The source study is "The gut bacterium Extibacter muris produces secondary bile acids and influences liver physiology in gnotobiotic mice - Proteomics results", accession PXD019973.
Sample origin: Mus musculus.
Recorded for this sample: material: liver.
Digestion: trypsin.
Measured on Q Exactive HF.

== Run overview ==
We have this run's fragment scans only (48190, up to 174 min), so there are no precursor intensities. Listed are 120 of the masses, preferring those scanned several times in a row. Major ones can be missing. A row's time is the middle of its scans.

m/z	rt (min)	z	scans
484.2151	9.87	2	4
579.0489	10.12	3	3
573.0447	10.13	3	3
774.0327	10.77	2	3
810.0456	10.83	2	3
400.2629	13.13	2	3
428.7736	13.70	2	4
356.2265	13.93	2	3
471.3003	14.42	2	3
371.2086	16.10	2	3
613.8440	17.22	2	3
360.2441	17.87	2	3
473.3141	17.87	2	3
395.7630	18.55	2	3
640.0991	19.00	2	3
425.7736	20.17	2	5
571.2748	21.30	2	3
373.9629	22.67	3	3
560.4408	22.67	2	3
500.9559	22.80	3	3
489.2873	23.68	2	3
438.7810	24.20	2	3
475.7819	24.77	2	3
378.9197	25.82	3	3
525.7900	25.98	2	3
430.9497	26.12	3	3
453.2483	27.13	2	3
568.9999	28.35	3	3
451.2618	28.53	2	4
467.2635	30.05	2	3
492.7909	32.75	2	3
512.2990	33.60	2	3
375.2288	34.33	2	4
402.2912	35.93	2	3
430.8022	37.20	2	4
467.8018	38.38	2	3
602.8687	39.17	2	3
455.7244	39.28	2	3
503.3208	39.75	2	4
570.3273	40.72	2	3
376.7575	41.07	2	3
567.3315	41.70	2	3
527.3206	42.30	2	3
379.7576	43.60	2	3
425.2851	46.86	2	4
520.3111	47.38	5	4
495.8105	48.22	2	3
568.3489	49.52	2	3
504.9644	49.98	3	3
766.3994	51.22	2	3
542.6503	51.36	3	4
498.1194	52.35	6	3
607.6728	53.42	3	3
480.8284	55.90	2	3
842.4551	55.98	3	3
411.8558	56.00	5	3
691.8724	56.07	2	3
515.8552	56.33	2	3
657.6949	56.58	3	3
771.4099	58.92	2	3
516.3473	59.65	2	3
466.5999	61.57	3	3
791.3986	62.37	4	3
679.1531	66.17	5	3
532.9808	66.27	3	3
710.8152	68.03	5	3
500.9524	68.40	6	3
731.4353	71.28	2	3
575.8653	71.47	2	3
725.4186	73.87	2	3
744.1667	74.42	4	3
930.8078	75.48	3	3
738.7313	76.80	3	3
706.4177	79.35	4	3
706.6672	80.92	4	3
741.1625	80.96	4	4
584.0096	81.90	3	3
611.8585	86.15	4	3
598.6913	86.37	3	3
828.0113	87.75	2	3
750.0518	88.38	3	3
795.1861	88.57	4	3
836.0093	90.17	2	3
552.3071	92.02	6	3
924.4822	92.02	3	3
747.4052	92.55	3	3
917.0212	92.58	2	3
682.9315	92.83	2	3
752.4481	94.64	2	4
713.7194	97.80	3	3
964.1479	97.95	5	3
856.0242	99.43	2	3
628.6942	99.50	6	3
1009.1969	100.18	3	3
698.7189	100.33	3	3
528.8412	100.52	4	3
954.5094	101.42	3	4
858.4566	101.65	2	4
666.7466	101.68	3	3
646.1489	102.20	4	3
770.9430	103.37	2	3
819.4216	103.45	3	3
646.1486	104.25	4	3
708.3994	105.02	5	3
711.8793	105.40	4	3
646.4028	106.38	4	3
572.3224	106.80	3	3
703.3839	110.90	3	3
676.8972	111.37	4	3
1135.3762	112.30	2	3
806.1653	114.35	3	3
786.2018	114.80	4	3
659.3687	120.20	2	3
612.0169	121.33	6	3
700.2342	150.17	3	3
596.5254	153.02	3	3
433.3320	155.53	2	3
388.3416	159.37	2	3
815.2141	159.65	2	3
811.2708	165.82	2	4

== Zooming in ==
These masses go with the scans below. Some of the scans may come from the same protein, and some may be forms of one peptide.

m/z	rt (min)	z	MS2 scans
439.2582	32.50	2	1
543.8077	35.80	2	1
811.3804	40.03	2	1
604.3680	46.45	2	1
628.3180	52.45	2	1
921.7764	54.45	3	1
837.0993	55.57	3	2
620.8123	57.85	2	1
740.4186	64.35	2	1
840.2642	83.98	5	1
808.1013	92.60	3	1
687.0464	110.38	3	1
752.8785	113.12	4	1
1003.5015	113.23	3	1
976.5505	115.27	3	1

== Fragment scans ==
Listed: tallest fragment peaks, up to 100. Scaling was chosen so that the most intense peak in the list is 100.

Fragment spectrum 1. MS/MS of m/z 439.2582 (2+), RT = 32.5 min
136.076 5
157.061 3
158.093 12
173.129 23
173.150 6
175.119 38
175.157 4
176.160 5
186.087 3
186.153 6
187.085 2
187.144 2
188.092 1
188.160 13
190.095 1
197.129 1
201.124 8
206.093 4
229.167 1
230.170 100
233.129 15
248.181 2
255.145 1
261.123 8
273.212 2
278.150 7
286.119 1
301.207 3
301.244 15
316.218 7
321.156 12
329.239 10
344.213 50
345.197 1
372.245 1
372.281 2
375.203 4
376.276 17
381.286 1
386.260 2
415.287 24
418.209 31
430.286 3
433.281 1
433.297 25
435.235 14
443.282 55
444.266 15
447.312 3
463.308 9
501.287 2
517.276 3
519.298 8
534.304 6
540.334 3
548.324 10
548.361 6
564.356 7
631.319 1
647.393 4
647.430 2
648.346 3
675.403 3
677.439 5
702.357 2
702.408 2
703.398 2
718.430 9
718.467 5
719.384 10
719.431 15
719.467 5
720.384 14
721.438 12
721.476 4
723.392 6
Peak assignments: none
Likeliest peptide: unknown

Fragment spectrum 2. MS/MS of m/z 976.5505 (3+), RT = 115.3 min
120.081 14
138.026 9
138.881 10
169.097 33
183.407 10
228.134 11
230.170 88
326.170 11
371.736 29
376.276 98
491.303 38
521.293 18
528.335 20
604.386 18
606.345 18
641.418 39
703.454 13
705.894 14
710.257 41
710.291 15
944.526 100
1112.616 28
Peak assignments: 169.097 int(PA), 228.134 int(VQ), 230.170 cleaved tag, 376.276 y1+, 491.303 y2+, 528.335 b4+, 604.386 y3+, 641.418 b5+, 703.454 y4+, 944.526 b8+, 1112.616 b10+
Likeliest peptide: (tmt)-GVAALTSDPAVQAIVLDTASDVLDK(tmt) (fairly high)
Source protein: Talin-1 (Tln1, P26039)

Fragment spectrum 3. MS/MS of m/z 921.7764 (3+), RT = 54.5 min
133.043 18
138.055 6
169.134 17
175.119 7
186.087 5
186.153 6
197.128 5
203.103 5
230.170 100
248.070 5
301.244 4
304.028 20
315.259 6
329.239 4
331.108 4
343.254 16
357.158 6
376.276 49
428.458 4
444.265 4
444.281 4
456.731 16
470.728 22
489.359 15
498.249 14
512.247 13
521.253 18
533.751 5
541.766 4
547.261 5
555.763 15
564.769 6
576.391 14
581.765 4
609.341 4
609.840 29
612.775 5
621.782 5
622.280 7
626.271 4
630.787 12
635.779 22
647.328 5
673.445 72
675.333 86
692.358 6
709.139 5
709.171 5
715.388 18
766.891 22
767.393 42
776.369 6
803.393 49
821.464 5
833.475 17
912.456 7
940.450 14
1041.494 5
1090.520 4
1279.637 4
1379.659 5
Peak assignments: 133.043 Imm-C(cam), 169.134 int(PV-CO), 186.087 int(GQ), 197.128 int(PV), 230.170 cleaved tag, 248.070 int(SC(cam)), 315.259 a1+, 343.254 b1+, 357.158 int(C(cam)PV), 376.276 y1+, 470.728 b6++, 489.359 y2+, 512.247 b7-H2O++, 521.253 b7++, 555.763 b8-H2O++, 564.769 b8++, 576.391 y3+, 635.779 b9-H2O++, 673.445 y4+, 675.333 b4+, 803.393 b5+, 833.475 y5+, 912.456 a6+, 940.450 b6+, 1041.494 b7+, 1279.637 y9+
Likeliest peptide: (tmt)-IGC(cam)DQHTSC(cam)PVGQTC(cam)C(cam)PSLK(tmt) (high)
Source protein: Progranulin (Grn, P28798)

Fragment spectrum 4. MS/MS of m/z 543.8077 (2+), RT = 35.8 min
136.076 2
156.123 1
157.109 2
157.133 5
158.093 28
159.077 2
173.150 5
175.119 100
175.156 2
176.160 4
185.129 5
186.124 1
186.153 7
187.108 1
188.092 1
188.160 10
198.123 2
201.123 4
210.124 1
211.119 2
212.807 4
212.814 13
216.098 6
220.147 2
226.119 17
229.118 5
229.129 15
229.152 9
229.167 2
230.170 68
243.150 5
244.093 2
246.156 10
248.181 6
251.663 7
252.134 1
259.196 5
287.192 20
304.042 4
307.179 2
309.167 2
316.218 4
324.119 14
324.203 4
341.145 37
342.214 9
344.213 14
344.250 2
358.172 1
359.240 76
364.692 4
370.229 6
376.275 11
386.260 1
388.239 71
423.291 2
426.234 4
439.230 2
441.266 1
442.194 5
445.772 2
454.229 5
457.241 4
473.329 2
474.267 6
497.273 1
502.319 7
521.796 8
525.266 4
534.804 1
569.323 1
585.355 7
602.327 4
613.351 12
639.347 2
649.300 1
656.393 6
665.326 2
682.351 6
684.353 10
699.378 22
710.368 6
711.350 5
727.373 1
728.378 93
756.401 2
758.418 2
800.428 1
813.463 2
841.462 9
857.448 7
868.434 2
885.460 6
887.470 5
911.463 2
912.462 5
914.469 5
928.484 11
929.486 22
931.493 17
Peak assignments: 157.109 y1-H2O+, 157.133 int(LA-CO), 158.093 y1-NH3+, 175.119 y1+, 185.129 int(LA), 198.123 int(PQ-CO), 201.123 int(DL-CO), 216.098 int(QD-CO), 226.119 int(PQ), 229.118 int(DL), 229.129 y2-NH3+, 230.170 cleaved tag, 244.093 int(QD), 246.156 y2+, 259.196 a1+, 287.192 b1+, 341.145 int(PQD), 342.214 y3-NH3+, 359.240 y3+, 370.229 b2-H2O+, 388.239 b2+, 442.194 int(TPQD), 454.229 int(PQDL), 457.241 y4-NH3+, 474.267 y4+, 525.266 int(PQDLA), 534.804 precursor-H2O++, 585.355 a4+, 602.327 y5+, 613.351 b4+, 682.351 y6-NH3+, 699.378 y6+, 710.368 b5-H2O+, 711.350 b5-NH3+, 728.378 b5+, 800.428 y7+, 813.463 a6+, 841.462 b6+
Likeliest peptide: (tmt)-GTPQDLAR (high)
Source protein: Talin-1 (Tln1, P26039)

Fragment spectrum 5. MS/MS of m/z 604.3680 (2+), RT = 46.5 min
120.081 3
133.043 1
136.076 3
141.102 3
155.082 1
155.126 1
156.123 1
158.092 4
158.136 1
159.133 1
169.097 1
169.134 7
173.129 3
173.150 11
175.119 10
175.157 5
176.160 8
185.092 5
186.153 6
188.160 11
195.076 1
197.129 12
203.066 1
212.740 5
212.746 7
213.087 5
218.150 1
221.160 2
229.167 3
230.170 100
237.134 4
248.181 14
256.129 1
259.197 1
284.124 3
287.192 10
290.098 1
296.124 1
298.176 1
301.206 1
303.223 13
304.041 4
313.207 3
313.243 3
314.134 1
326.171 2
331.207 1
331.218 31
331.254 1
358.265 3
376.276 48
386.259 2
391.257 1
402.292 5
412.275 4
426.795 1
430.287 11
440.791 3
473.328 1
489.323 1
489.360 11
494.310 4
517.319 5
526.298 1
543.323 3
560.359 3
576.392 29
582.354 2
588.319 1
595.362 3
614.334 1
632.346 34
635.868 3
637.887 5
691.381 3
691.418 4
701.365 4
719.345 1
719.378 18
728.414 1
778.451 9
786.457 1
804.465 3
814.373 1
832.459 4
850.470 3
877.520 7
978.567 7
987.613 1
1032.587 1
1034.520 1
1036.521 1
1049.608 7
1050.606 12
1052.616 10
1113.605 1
Peak assignments: 203.066 int(SD), 230.170 cleaved tag, 290.098 int(SDS), 303.223 a1+, 331.218 b1+, 358.265 y1-H2O+, 376.276 y1+, 402.292 a2+, 412.275 b2-H2O+, 430.287 b2+, 489.323 a3+, 489.360 y2+, 517.319 b3+, 576.392 y3+, 595.362 precursor-H2O++, 614.334 b4-H2O+, 632.346 b4+, 691.381 a5+, 691.418 y4+, 701.365 b5-H2O+, 719.378 b5+, 778.451 y5+, 804.465 a6+, 832.459 b6+, 877.520 y6+
Likeliest peptide: (tmt)-TVSDSIK(tmt) (high)
Source protein: Talin-1 (Tln1, P26039) (or a close relative)

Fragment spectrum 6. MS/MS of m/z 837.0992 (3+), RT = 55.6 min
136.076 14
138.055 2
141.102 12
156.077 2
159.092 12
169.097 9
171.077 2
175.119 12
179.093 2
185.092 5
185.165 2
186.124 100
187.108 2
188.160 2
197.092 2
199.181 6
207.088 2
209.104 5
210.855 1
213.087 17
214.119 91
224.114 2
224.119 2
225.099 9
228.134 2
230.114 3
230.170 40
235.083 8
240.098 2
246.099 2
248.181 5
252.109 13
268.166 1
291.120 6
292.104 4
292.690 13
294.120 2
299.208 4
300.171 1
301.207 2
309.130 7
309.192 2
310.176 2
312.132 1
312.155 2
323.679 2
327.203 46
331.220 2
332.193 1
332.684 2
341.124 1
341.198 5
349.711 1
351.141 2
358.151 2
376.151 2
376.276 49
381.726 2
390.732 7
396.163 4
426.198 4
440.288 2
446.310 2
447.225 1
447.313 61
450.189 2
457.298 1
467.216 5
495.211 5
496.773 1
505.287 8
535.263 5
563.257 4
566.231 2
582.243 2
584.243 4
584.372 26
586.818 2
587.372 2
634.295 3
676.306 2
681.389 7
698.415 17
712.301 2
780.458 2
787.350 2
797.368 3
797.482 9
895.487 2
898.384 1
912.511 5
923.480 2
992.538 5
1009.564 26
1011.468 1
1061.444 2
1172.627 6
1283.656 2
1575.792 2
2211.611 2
Peak assignments: 136.076 Imm-Y, 159.092 Imm-W, 185.092 int(PD-CO), 186.124 a2+, 197.092 b2-NH3+, 207.088 int(HS-H2O), 209.104 int(HA), 213.087 int(PD), 214.119 b2+, 224.114 int(NH-CO), 225.099 int(HS), 230.114 int(TQ), 230.170 cleaved tag, 252.109 int(NH), 292.690 y3++, 294.120 int(HSS-H2O), 299.208 a3+, 300.171 int(IW), 309.130 int(GNH), 309.192 b3-H2O+, 310.176 b3-NH3+, 312.132 int(HSS), 312.155 int(PDV), 327.203 b3+, 341.198 y4-NH3++, 349.711 y4++, 358.151 int(WGN), 376.151 int(YPD), 376.276 y1+, 390.732 y5-NH3++, 396.163 int(GNHS), 426.198 int(PDVN), 440.288 b4+, 447.313 y2+, 495.211 int(WGNH), 496.773 y7-NH3++, 505.287 y7++, 563.257 int(PDVNH), 584.372 y3+, 586.818 y8++, 634.295 int(PDVNHA), 681.389 y4-NH3+, 698.415 y4+, 780.458 y5-NH3+, 797.482 y5+, 895.487 y6-NH3+, 912.511 y6+, 992.538 y7-NH3+, 1009.564 y7+, 1172.627 y8+, 1283.656 y9-NH3+, 1575.792 y12+
Likeliest peptide: NVIIWGNHSSTQYPDVNHAK(tmt) (high)
Source protein: Malate dehydrogenase, cytoplasmic (Mdh1, P14152)

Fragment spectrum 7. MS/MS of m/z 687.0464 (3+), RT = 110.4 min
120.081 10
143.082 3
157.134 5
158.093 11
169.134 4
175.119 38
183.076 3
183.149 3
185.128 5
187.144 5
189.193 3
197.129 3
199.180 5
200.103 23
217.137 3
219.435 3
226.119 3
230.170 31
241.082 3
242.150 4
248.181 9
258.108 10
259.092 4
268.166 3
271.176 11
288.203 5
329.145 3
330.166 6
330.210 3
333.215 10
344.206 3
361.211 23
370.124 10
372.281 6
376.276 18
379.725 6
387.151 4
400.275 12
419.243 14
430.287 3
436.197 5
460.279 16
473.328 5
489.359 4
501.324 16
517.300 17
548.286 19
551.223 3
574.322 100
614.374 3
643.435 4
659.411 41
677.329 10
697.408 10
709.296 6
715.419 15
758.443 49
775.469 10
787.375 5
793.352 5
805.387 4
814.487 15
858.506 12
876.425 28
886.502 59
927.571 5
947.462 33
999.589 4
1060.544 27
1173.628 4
Peak assignments: 143.082 int(AA), 157.134 int(IA-CO), 158.093 y1-NH3+, 175.119 y1+, 185.128 int(IA), 200.103 int(AQ), 230.170 cleaved tag, 241.082 int(EE-H2O), 242.150 int(QI), 258.108 int(QE), 259.092 int(EE), 271.176 y2-NH3+, 288.203 y2+, 329.145 int(AQE), 330.166 y5-H2O++, 333.215 a1+, 361.211 b1+, 387.151 int(QEE), 419.243 y3+, 460.279 b2+, 517.300 b3+, 548.286 y4+, 574.322 b4+, 677.329 y5+, 758.443 b6+, 787.375 y6-H2O+, 805.387 y6+, 858.506 a7+, 876.425 y7+, 886.502 b7+, 947.462 y8+, 999.589 b8+, 1060.544 y9+, 1173.628 y10+
Likeliest peptide: (tmt)-MVGGIAQIIAAQEEMLR (high)
Source protein: Talin-1 (Tln1, P26039)

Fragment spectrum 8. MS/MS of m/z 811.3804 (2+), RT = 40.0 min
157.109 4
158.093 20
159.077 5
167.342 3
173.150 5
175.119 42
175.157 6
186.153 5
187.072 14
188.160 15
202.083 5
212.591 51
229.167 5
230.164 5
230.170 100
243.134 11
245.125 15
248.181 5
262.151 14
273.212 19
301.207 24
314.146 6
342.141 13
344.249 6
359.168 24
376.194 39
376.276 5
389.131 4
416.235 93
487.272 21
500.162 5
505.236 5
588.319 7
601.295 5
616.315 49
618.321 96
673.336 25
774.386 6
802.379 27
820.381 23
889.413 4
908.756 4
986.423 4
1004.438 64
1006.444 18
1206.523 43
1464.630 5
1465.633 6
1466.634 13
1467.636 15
Peak assignments: 157.109 y1-H2O+, 158.093 y1-NH3+, 159.077 int(DA-CO), 175.119 y1+, 187.072 int(DA), 202.083 int(NS), 230.170 cleaved tag, 243.134 int(LE), 245.125 y2-NH3+, 262.151 y2+, 273.212 a1+, 301.207 b1+, 359.168 y3-NH3+, 376.194 y3+, 389.131 int(GESD), 416.235 b2+, 487.272 b3+, 505.236 y4+, 588.319 a4+, 601.295 y5-NH3+, 616.315 b4+, 618.321 y5+, 673.336 b5+, 774.386 a6+, 802.379 b6+, 820.381 y7+, 889.413 b7+, 986.423 b8-H2O+, 1004.438 b8+, 1006.444 y9+, 1206.523 y11+
Likeliest peptide: (tmt)-ADAEGESDLENSR (high)
Source protein: Talin-1 (Tln1, P26039)

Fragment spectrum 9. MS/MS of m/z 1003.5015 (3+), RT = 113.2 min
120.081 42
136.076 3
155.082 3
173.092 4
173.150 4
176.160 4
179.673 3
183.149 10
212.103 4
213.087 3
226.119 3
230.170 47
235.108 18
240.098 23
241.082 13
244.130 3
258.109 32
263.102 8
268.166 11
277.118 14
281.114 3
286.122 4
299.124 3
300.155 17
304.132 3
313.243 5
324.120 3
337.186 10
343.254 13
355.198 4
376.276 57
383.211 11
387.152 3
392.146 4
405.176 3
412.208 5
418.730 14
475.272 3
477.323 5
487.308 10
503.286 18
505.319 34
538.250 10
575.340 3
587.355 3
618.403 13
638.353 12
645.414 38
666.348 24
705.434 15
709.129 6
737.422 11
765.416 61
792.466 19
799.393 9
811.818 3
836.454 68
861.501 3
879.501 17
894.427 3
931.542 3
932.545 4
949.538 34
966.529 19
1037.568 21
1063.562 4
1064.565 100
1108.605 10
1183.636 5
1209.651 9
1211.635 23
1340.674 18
Peak assignments: 120.081 Imm-F, 136.076 Imm-Y, 155.082 int(AT-H2O), 173.092 int(AT), 226.119 int(ATA-H2O), 230.170 cleaved tag, 235.108 int(DF-CO), 240.098 int(EQ-H2O), 244.130 int(ATA), 258.109 int(EQ), 263.102 int(DF), 277.118 int(FE), 286.122 int(MAT-H2O), 300.155 int(ALD), 304.132 int(MAT), 343.254 b1+, 376.276 y1+, 387.152 int(EQE), 392.146 int(DFE), 405.176 int(FEQ), 487.308 y2-H2O+, 503.286 b2+, 505.319 y2+, 618.403 y3+, 638.353 a3+, 666.348 b3+, 705.434 y4+, 737.422 a4+, 765.416 b4+, 792.466 y5+, 836.454 b5+, 879.501 y6+, 949.538 b6+, 966.529 y7+, 1037.568 y8+, 1064.565 b7+, 1108.605 y9+, 1183.636 a8+, 1209.651 y10+, 1211.635 b8+, 1340.674 b9+
Likeliest peptide: (tmt)-LC(cam)YVALDFEQEMATAASSSSLEK(tmt) (high)
Source protein: Actin, cytoplasmic 1 (Actb, P60710) (or a close relative)

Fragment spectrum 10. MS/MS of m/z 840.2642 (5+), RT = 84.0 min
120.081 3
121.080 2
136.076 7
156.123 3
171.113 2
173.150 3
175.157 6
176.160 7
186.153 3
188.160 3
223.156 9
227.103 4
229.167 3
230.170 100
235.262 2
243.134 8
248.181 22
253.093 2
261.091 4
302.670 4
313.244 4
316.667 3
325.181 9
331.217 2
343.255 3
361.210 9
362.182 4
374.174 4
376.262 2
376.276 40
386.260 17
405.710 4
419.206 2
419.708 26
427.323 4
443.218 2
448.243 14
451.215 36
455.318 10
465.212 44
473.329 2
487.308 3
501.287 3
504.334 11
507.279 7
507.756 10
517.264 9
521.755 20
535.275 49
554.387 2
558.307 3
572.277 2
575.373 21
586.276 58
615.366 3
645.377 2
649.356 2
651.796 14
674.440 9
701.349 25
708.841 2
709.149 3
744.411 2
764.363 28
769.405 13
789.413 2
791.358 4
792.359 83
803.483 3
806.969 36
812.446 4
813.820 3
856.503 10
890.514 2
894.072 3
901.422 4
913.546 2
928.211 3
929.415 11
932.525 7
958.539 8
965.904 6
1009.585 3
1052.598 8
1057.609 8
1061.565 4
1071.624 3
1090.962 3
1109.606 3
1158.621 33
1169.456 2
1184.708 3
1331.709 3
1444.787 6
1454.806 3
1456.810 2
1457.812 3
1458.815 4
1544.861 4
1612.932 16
Peak assignments: 171.113 int(VA), 227.103 int(PE), 230.170 cleaved tag, 243.134 int(IE), 261.091 int(EM), 361.210 b1+, 374.174 int(IEM), 376.276 y1+, 427.323 int(PK(tmt)-CO), 448.243 b2+, 455.318 int(PK(tmt)), 465.212 b6++, 487.308 y2-NH3+, 504.334 y2+, 507.279 a3+, 517.264 b3-H2O+, 521.755 b7++, 535.275 b3+, 554.387 int(VPK(tmt)), 575.373 y3+, 586.276 b8++, 615.366 int(K(tmt)EQ), 651.796 b9++, 674.440 y4+, 744.411 int(EK(tmt)EQ), 764.363 a5+, 792.359 b5+, 803.483 y5+, 806.969 y10++, 813.820 y15+++, 856.503 y11++, 890.514 y17+++, 901.422 a6+, 928.211 y18+++, 929.415 b6+, 932.525 y6+, 965.904 y19+++, 1009.585 y20+++, 1052.598 y21+++, 1061.565 y7+, 1158.621 y8+, 1612.932 y10+
Likeliest peptide: (tmt)-MSSPC(cam)HIEMILTEK(tmt)EQIVPK(tmt)PEEEVAQK(tmt) (high)
Source protein: Large ribosomal subunit protein uL22 (Rpl17, Q9CPR4)

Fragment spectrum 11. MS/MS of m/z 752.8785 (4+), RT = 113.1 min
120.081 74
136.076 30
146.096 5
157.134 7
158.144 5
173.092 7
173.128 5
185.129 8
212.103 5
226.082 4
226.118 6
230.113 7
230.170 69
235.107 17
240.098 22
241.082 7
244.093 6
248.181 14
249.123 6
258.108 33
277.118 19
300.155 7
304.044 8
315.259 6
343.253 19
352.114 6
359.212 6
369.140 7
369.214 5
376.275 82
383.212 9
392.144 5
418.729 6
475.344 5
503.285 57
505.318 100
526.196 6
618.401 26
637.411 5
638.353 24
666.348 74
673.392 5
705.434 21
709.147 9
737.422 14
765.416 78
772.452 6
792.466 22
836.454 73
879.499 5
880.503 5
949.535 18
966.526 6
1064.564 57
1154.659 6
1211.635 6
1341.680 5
The same neutral mass as scan 9, in a different charge state and at about the same time. The peaks in common include that scan's b8+, y1+, y2+, y3+, y4+, y5+, y6+ and y7+.
Peak assignments: 120.081 Imm-F, 136.076 Imm-Y, 157.134 int(AL-CO), 173.092 int(AT), 185.129 int(AL), 212.103 int(AAS-H2O), 230.113 int(AAS), 230.170 cleaved tag, 240.098 int(EQ-H2O), 249.123 int(FE-CO), 258.108 int(EQ), 277.118 int(FE), 300.155 int(ALD), 315.259 a1+, 343.253 b1+, 376.275 y1+, 392.144 int(DFE), 503.285 b2+, 505.318 y2+, 618.401 y3+, 638.353 a3+, 666.348 b3+, 705.434 y4+, 737.422 a4+, 765.416 b4+, 792.466 y5+, 836.454 b5+, 879.499 y6+, 880.503 y6+ 13C, 949.535 b6+, 966.526 y7+, 1064.564 b7+, 1211.635 b8+
Likeliest peptide: (tmt)-LC(cam)YVALDFEQEMATAASSSSLEK(tmt) (high)
Source protein: Actin, cytoplasmic 1 (Actb, P60710) (or a close relative)

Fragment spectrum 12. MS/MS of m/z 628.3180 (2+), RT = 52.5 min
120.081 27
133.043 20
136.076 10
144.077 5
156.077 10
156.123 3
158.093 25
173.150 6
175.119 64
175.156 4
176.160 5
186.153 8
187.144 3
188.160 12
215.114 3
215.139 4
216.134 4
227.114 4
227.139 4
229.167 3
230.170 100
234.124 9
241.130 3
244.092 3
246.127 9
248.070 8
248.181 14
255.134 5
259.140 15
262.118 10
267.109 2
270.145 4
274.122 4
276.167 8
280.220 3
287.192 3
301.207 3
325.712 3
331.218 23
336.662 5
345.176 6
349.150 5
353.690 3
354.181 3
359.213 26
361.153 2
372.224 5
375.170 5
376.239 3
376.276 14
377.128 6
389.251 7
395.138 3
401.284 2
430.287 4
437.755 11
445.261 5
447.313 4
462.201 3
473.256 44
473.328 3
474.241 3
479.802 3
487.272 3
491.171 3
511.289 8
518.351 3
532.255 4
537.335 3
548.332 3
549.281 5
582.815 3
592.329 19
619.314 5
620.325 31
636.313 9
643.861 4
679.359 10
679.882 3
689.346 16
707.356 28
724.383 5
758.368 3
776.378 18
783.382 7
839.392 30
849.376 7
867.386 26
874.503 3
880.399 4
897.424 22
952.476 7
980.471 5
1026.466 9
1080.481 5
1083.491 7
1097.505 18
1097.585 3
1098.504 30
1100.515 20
Peak assignments: 120.081 Imm-F, 133.043 Imm-C(cam), 158.093 y1-NH3+, 175.119 y1+, 187.144 int(LT-CO), 215.139 int(LT), 230.170 cleaved tag, 234.124 int(NF-CO), 246.127 int(C(cam)L-CO), 248.070 int(SC(cam)), 259.140 y2-NH3+, 262.118 int(NF), 274.122 int(C(cam)L), 276.167 y2+, 331.218 a1+, 349.150 int(NFS), 359.213 b1+, 361.153 int(SC(cam)L), 372.224 y3-NH3+, 375.170 int(C(cam)LT), 377.128 int(FSC(cam)-H2O), 389.251 y3+, 395.138 int(FSC(cam)), 445.261 a2+, 462.201 int(SC(cam)LT), 473.256 b2+, 532.255 y4-NH3+, 549.281 y4+, 592.329 a3+, 619.314 precursor-H2O++, 620.325 b3+, 636.313 y5+, 679.359 a4+, 689.346 b4-H2O+, 707.356 b4+, 783.382 y6+, 839.392 a5+, 849.376 b5-H2O+, 867.386 b5+, 880.399 y7-NH3+, 897.424 y7+, 952.476 a6+, 980.471 b6+
Likeliest peptide: (tmt)-ENFSC(cam)LTR (high)
Source protein: Malate dehydrogenase, cytoplasmic (Mdh1, P14152)

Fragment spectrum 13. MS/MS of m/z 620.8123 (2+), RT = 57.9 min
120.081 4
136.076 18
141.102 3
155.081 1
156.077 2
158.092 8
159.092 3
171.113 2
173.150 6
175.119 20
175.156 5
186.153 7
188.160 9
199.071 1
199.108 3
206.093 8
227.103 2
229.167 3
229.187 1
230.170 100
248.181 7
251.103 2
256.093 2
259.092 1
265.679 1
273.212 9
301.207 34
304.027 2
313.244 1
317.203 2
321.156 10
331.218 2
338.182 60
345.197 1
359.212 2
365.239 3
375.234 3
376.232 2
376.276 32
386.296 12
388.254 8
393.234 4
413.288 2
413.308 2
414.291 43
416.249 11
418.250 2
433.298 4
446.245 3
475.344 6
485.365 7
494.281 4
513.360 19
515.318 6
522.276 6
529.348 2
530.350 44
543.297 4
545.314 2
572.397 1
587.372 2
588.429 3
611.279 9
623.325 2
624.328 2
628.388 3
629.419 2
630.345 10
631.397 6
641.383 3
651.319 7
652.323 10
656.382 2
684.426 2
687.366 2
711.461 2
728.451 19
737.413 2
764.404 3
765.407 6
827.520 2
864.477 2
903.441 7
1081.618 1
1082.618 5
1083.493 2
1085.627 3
Peak assignments: 136.076 Imm-Y, 158.092 y1-NH3+, 159.092 Imm-W, 175.119 y1+, 230.170 cleaved tag, 321.156 y2-NH3+, 338.182 y2+, 388.254 a1+, 416.249 b1+, 515.318 b2+, 611.279 y5+, 630.345 b3+, 687.366 b4+, 903.441 b6+
Likeliest peptide: (tmt)-WVDGTDYR (high)
Source protein: Asialoglycoprotein receptor 2 (Asgr2, P24721)
Likely co-fragmented peptide: (tmt)-ALVPTPGK(tmt) [z=2] - 376.276 y1+, 414.291 b2+, 433.298 y2+, 513.360 b3+, 530.350 y3+, 631.397 y4+, 711.461 b5+, 728.451 y5+, 827.520 y6+

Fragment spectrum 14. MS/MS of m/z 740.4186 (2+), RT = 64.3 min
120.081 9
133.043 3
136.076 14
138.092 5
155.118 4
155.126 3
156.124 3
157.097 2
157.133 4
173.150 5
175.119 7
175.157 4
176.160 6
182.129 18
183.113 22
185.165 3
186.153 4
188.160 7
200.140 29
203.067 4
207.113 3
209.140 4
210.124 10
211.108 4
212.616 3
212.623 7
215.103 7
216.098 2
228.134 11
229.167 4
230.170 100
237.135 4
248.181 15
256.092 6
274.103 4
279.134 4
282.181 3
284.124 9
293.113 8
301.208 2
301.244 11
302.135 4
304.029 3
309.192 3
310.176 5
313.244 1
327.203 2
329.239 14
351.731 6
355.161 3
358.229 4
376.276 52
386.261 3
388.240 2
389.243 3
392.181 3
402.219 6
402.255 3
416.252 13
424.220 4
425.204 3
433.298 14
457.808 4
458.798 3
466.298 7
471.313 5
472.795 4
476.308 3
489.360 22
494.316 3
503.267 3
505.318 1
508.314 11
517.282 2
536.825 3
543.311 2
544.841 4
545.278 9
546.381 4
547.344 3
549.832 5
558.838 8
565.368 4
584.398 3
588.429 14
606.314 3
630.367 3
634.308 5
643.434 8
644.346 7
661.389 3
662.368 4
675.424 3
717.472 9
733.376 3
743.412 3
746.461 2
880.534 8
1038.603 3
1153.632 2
Peak assignments: 230.170 cleaved tag, 376.276 y1+, 402.219 b2+, 503.267 b3+, 505.318 y2+, 606.314 a4+, 634.308 b4+, 675.424 y4+, 733.376 b5+, 746.461 y5+
Likeliest peptide: (tmt)-GDTMVAGLEK(tmt) picked at isotope +1 (medium)
Source protein: Progranulin (Grn, P28798), if the peptide is right

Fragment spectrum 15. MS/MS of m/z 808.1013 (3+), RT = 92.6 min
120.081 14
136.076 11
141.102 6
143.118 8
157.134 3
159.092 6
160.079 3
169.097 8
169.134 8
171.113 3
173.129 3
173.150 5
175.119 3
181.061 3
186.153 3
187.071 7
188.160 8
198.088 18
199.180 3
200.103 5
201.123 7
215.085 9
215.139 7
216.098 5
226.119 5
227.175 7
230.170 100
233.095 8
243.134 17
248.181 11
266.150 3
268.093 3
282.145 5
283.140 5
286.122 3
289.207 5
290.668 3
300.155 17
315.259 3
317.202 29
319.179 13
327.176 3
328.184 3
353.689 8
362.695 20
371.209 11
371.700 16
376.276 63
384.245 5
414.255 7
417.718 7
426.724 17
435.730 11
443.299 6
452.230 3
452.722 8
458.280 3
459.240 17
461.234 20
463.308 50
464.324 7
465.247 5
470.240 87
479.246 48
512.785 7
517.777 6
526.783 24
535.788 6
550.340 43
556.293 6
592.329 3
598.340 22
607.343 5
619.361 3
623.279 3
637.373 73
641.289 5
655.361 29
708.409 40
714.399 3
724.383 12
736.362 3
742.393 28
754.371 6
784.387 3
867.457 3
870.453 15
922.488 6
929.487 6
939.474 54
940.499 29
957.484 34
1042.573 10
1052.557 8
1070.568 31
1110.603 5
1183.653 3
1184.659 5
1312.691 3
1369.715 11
Peak assignments: 143.118 int(GI-CO), 171.113 int(GI), 173.129 int(SL-CO), 187.071 int(EG), 198.088 int(SQ-H2O), 199.180 int(LL-CO), 201.123 int(SL), 215.085 int(MT-H2O), 215.139 int(LE-CO), 216.098 int(SQ), 227.175 int(LL), 230.170 cleaved tag, 233.095 int(MT), 243.134 int(LE), 282.145 int(PPS), 289.207 a1+, 300.155 int(LEG), 317.202 b1+, 376.276 y1+, 414.255 b2+, 463.308 y2+, 550.340 y3+, 598.340 b4+, 619.361 y4-H2O+, 637.373 y4+, 655.361 b5+, 708.409 y5+, 714.399 a6+, 724.383 b6-H2O+, 742.393 b6+, 870.453 b7+, 922.488 y7-H2O+, 929.487 a8+, 939.474 b8-H2O+, 940.499 y7+, 957.484 b8+, 1042.573 a9+, 1052.557 b9-H2O+, 1070.568 b9+, 1110.603 y9+, 1183.653 b10+, 1312.691 b11+, 1369.715 b12+
Likeliest peptide: (tmt)-SPPSGSQSLLEGIMTASSSK(tmt) (high)
Source protein: 182 kDa tankyrase-1-binding protein (Tnks1bp1, P58871)

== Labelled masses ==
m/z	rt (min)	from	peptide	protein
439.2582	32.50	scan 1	not assigned	-
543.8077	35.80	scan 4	(tmt)-GTPQDLAR	Tln1
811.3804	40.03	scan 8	(tmt)-ADAEGESDLENSR	Tln1
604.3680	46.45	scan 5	(tmt)-TVSDSIK(tmt)	Tln1 (or a close relative)
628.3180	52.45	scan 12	(tmt)-ENFSC(cam)LTR	Mdh1
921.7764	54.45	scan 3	(tmt)-IGC(cam)DQHTSC(cam)PVGQTC(cam)C(cam)PSLK(tmt)	Grn
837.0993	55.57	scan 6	NVIIWGNHSSTQYPDVNHAK(tmt)	Mdh1
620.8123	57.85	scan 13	(tmt)-WVDGTDYR	Asgr2
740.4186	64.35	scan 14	(tmt)-GDTMVAGLEK(tmt) picked at isotope +1 (uncertain)	Grn, if the peptide is right
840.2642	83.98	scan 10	(tmt)-MSSPC(cam)HIEMILTEK(tmt)EQIVPK(tmt)PEEEVAQK(tmt)	Rpl17
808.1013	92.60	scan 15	(tmt)-SPPSGSQSLLEGIMTASSSK(tmt)	Tnks1bp1
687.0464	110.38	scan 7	(tmt)-MVGGIAQIIAAQEEMLR	Tln1
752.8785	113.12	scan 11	(tmt)-LC(cam)YVALDFEQEMATAASSSSLEK(tmt)	Actb (or a close relative)
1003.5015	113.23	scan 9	(tmt)-LC(cam)YVALDFEQEMATAASSSSLEK(tmt)	Actb (or a close relative)
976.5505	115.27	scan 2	(tmt)-GVAALTSDPAVQAIVLDTASDVLDK(tmt)	Tln1

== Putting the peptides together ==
- Scans 2, 4, 5, 7 and 8: 5 peptides of Talin-1 (Tln1, P26039). These scans cover residues 842-854, 1137-1161, 1262-1269, 1639-1645 and 2494-2510 of its 2541 residues. 1 of the peptides could also come from a close relative.
- Scans 6 and 12: 2 peptides of Malate dehydrogenase, cytoplasmic (Mdh1, P14152). These scans cover residues 150-157 and 180-199 of its 334 residues.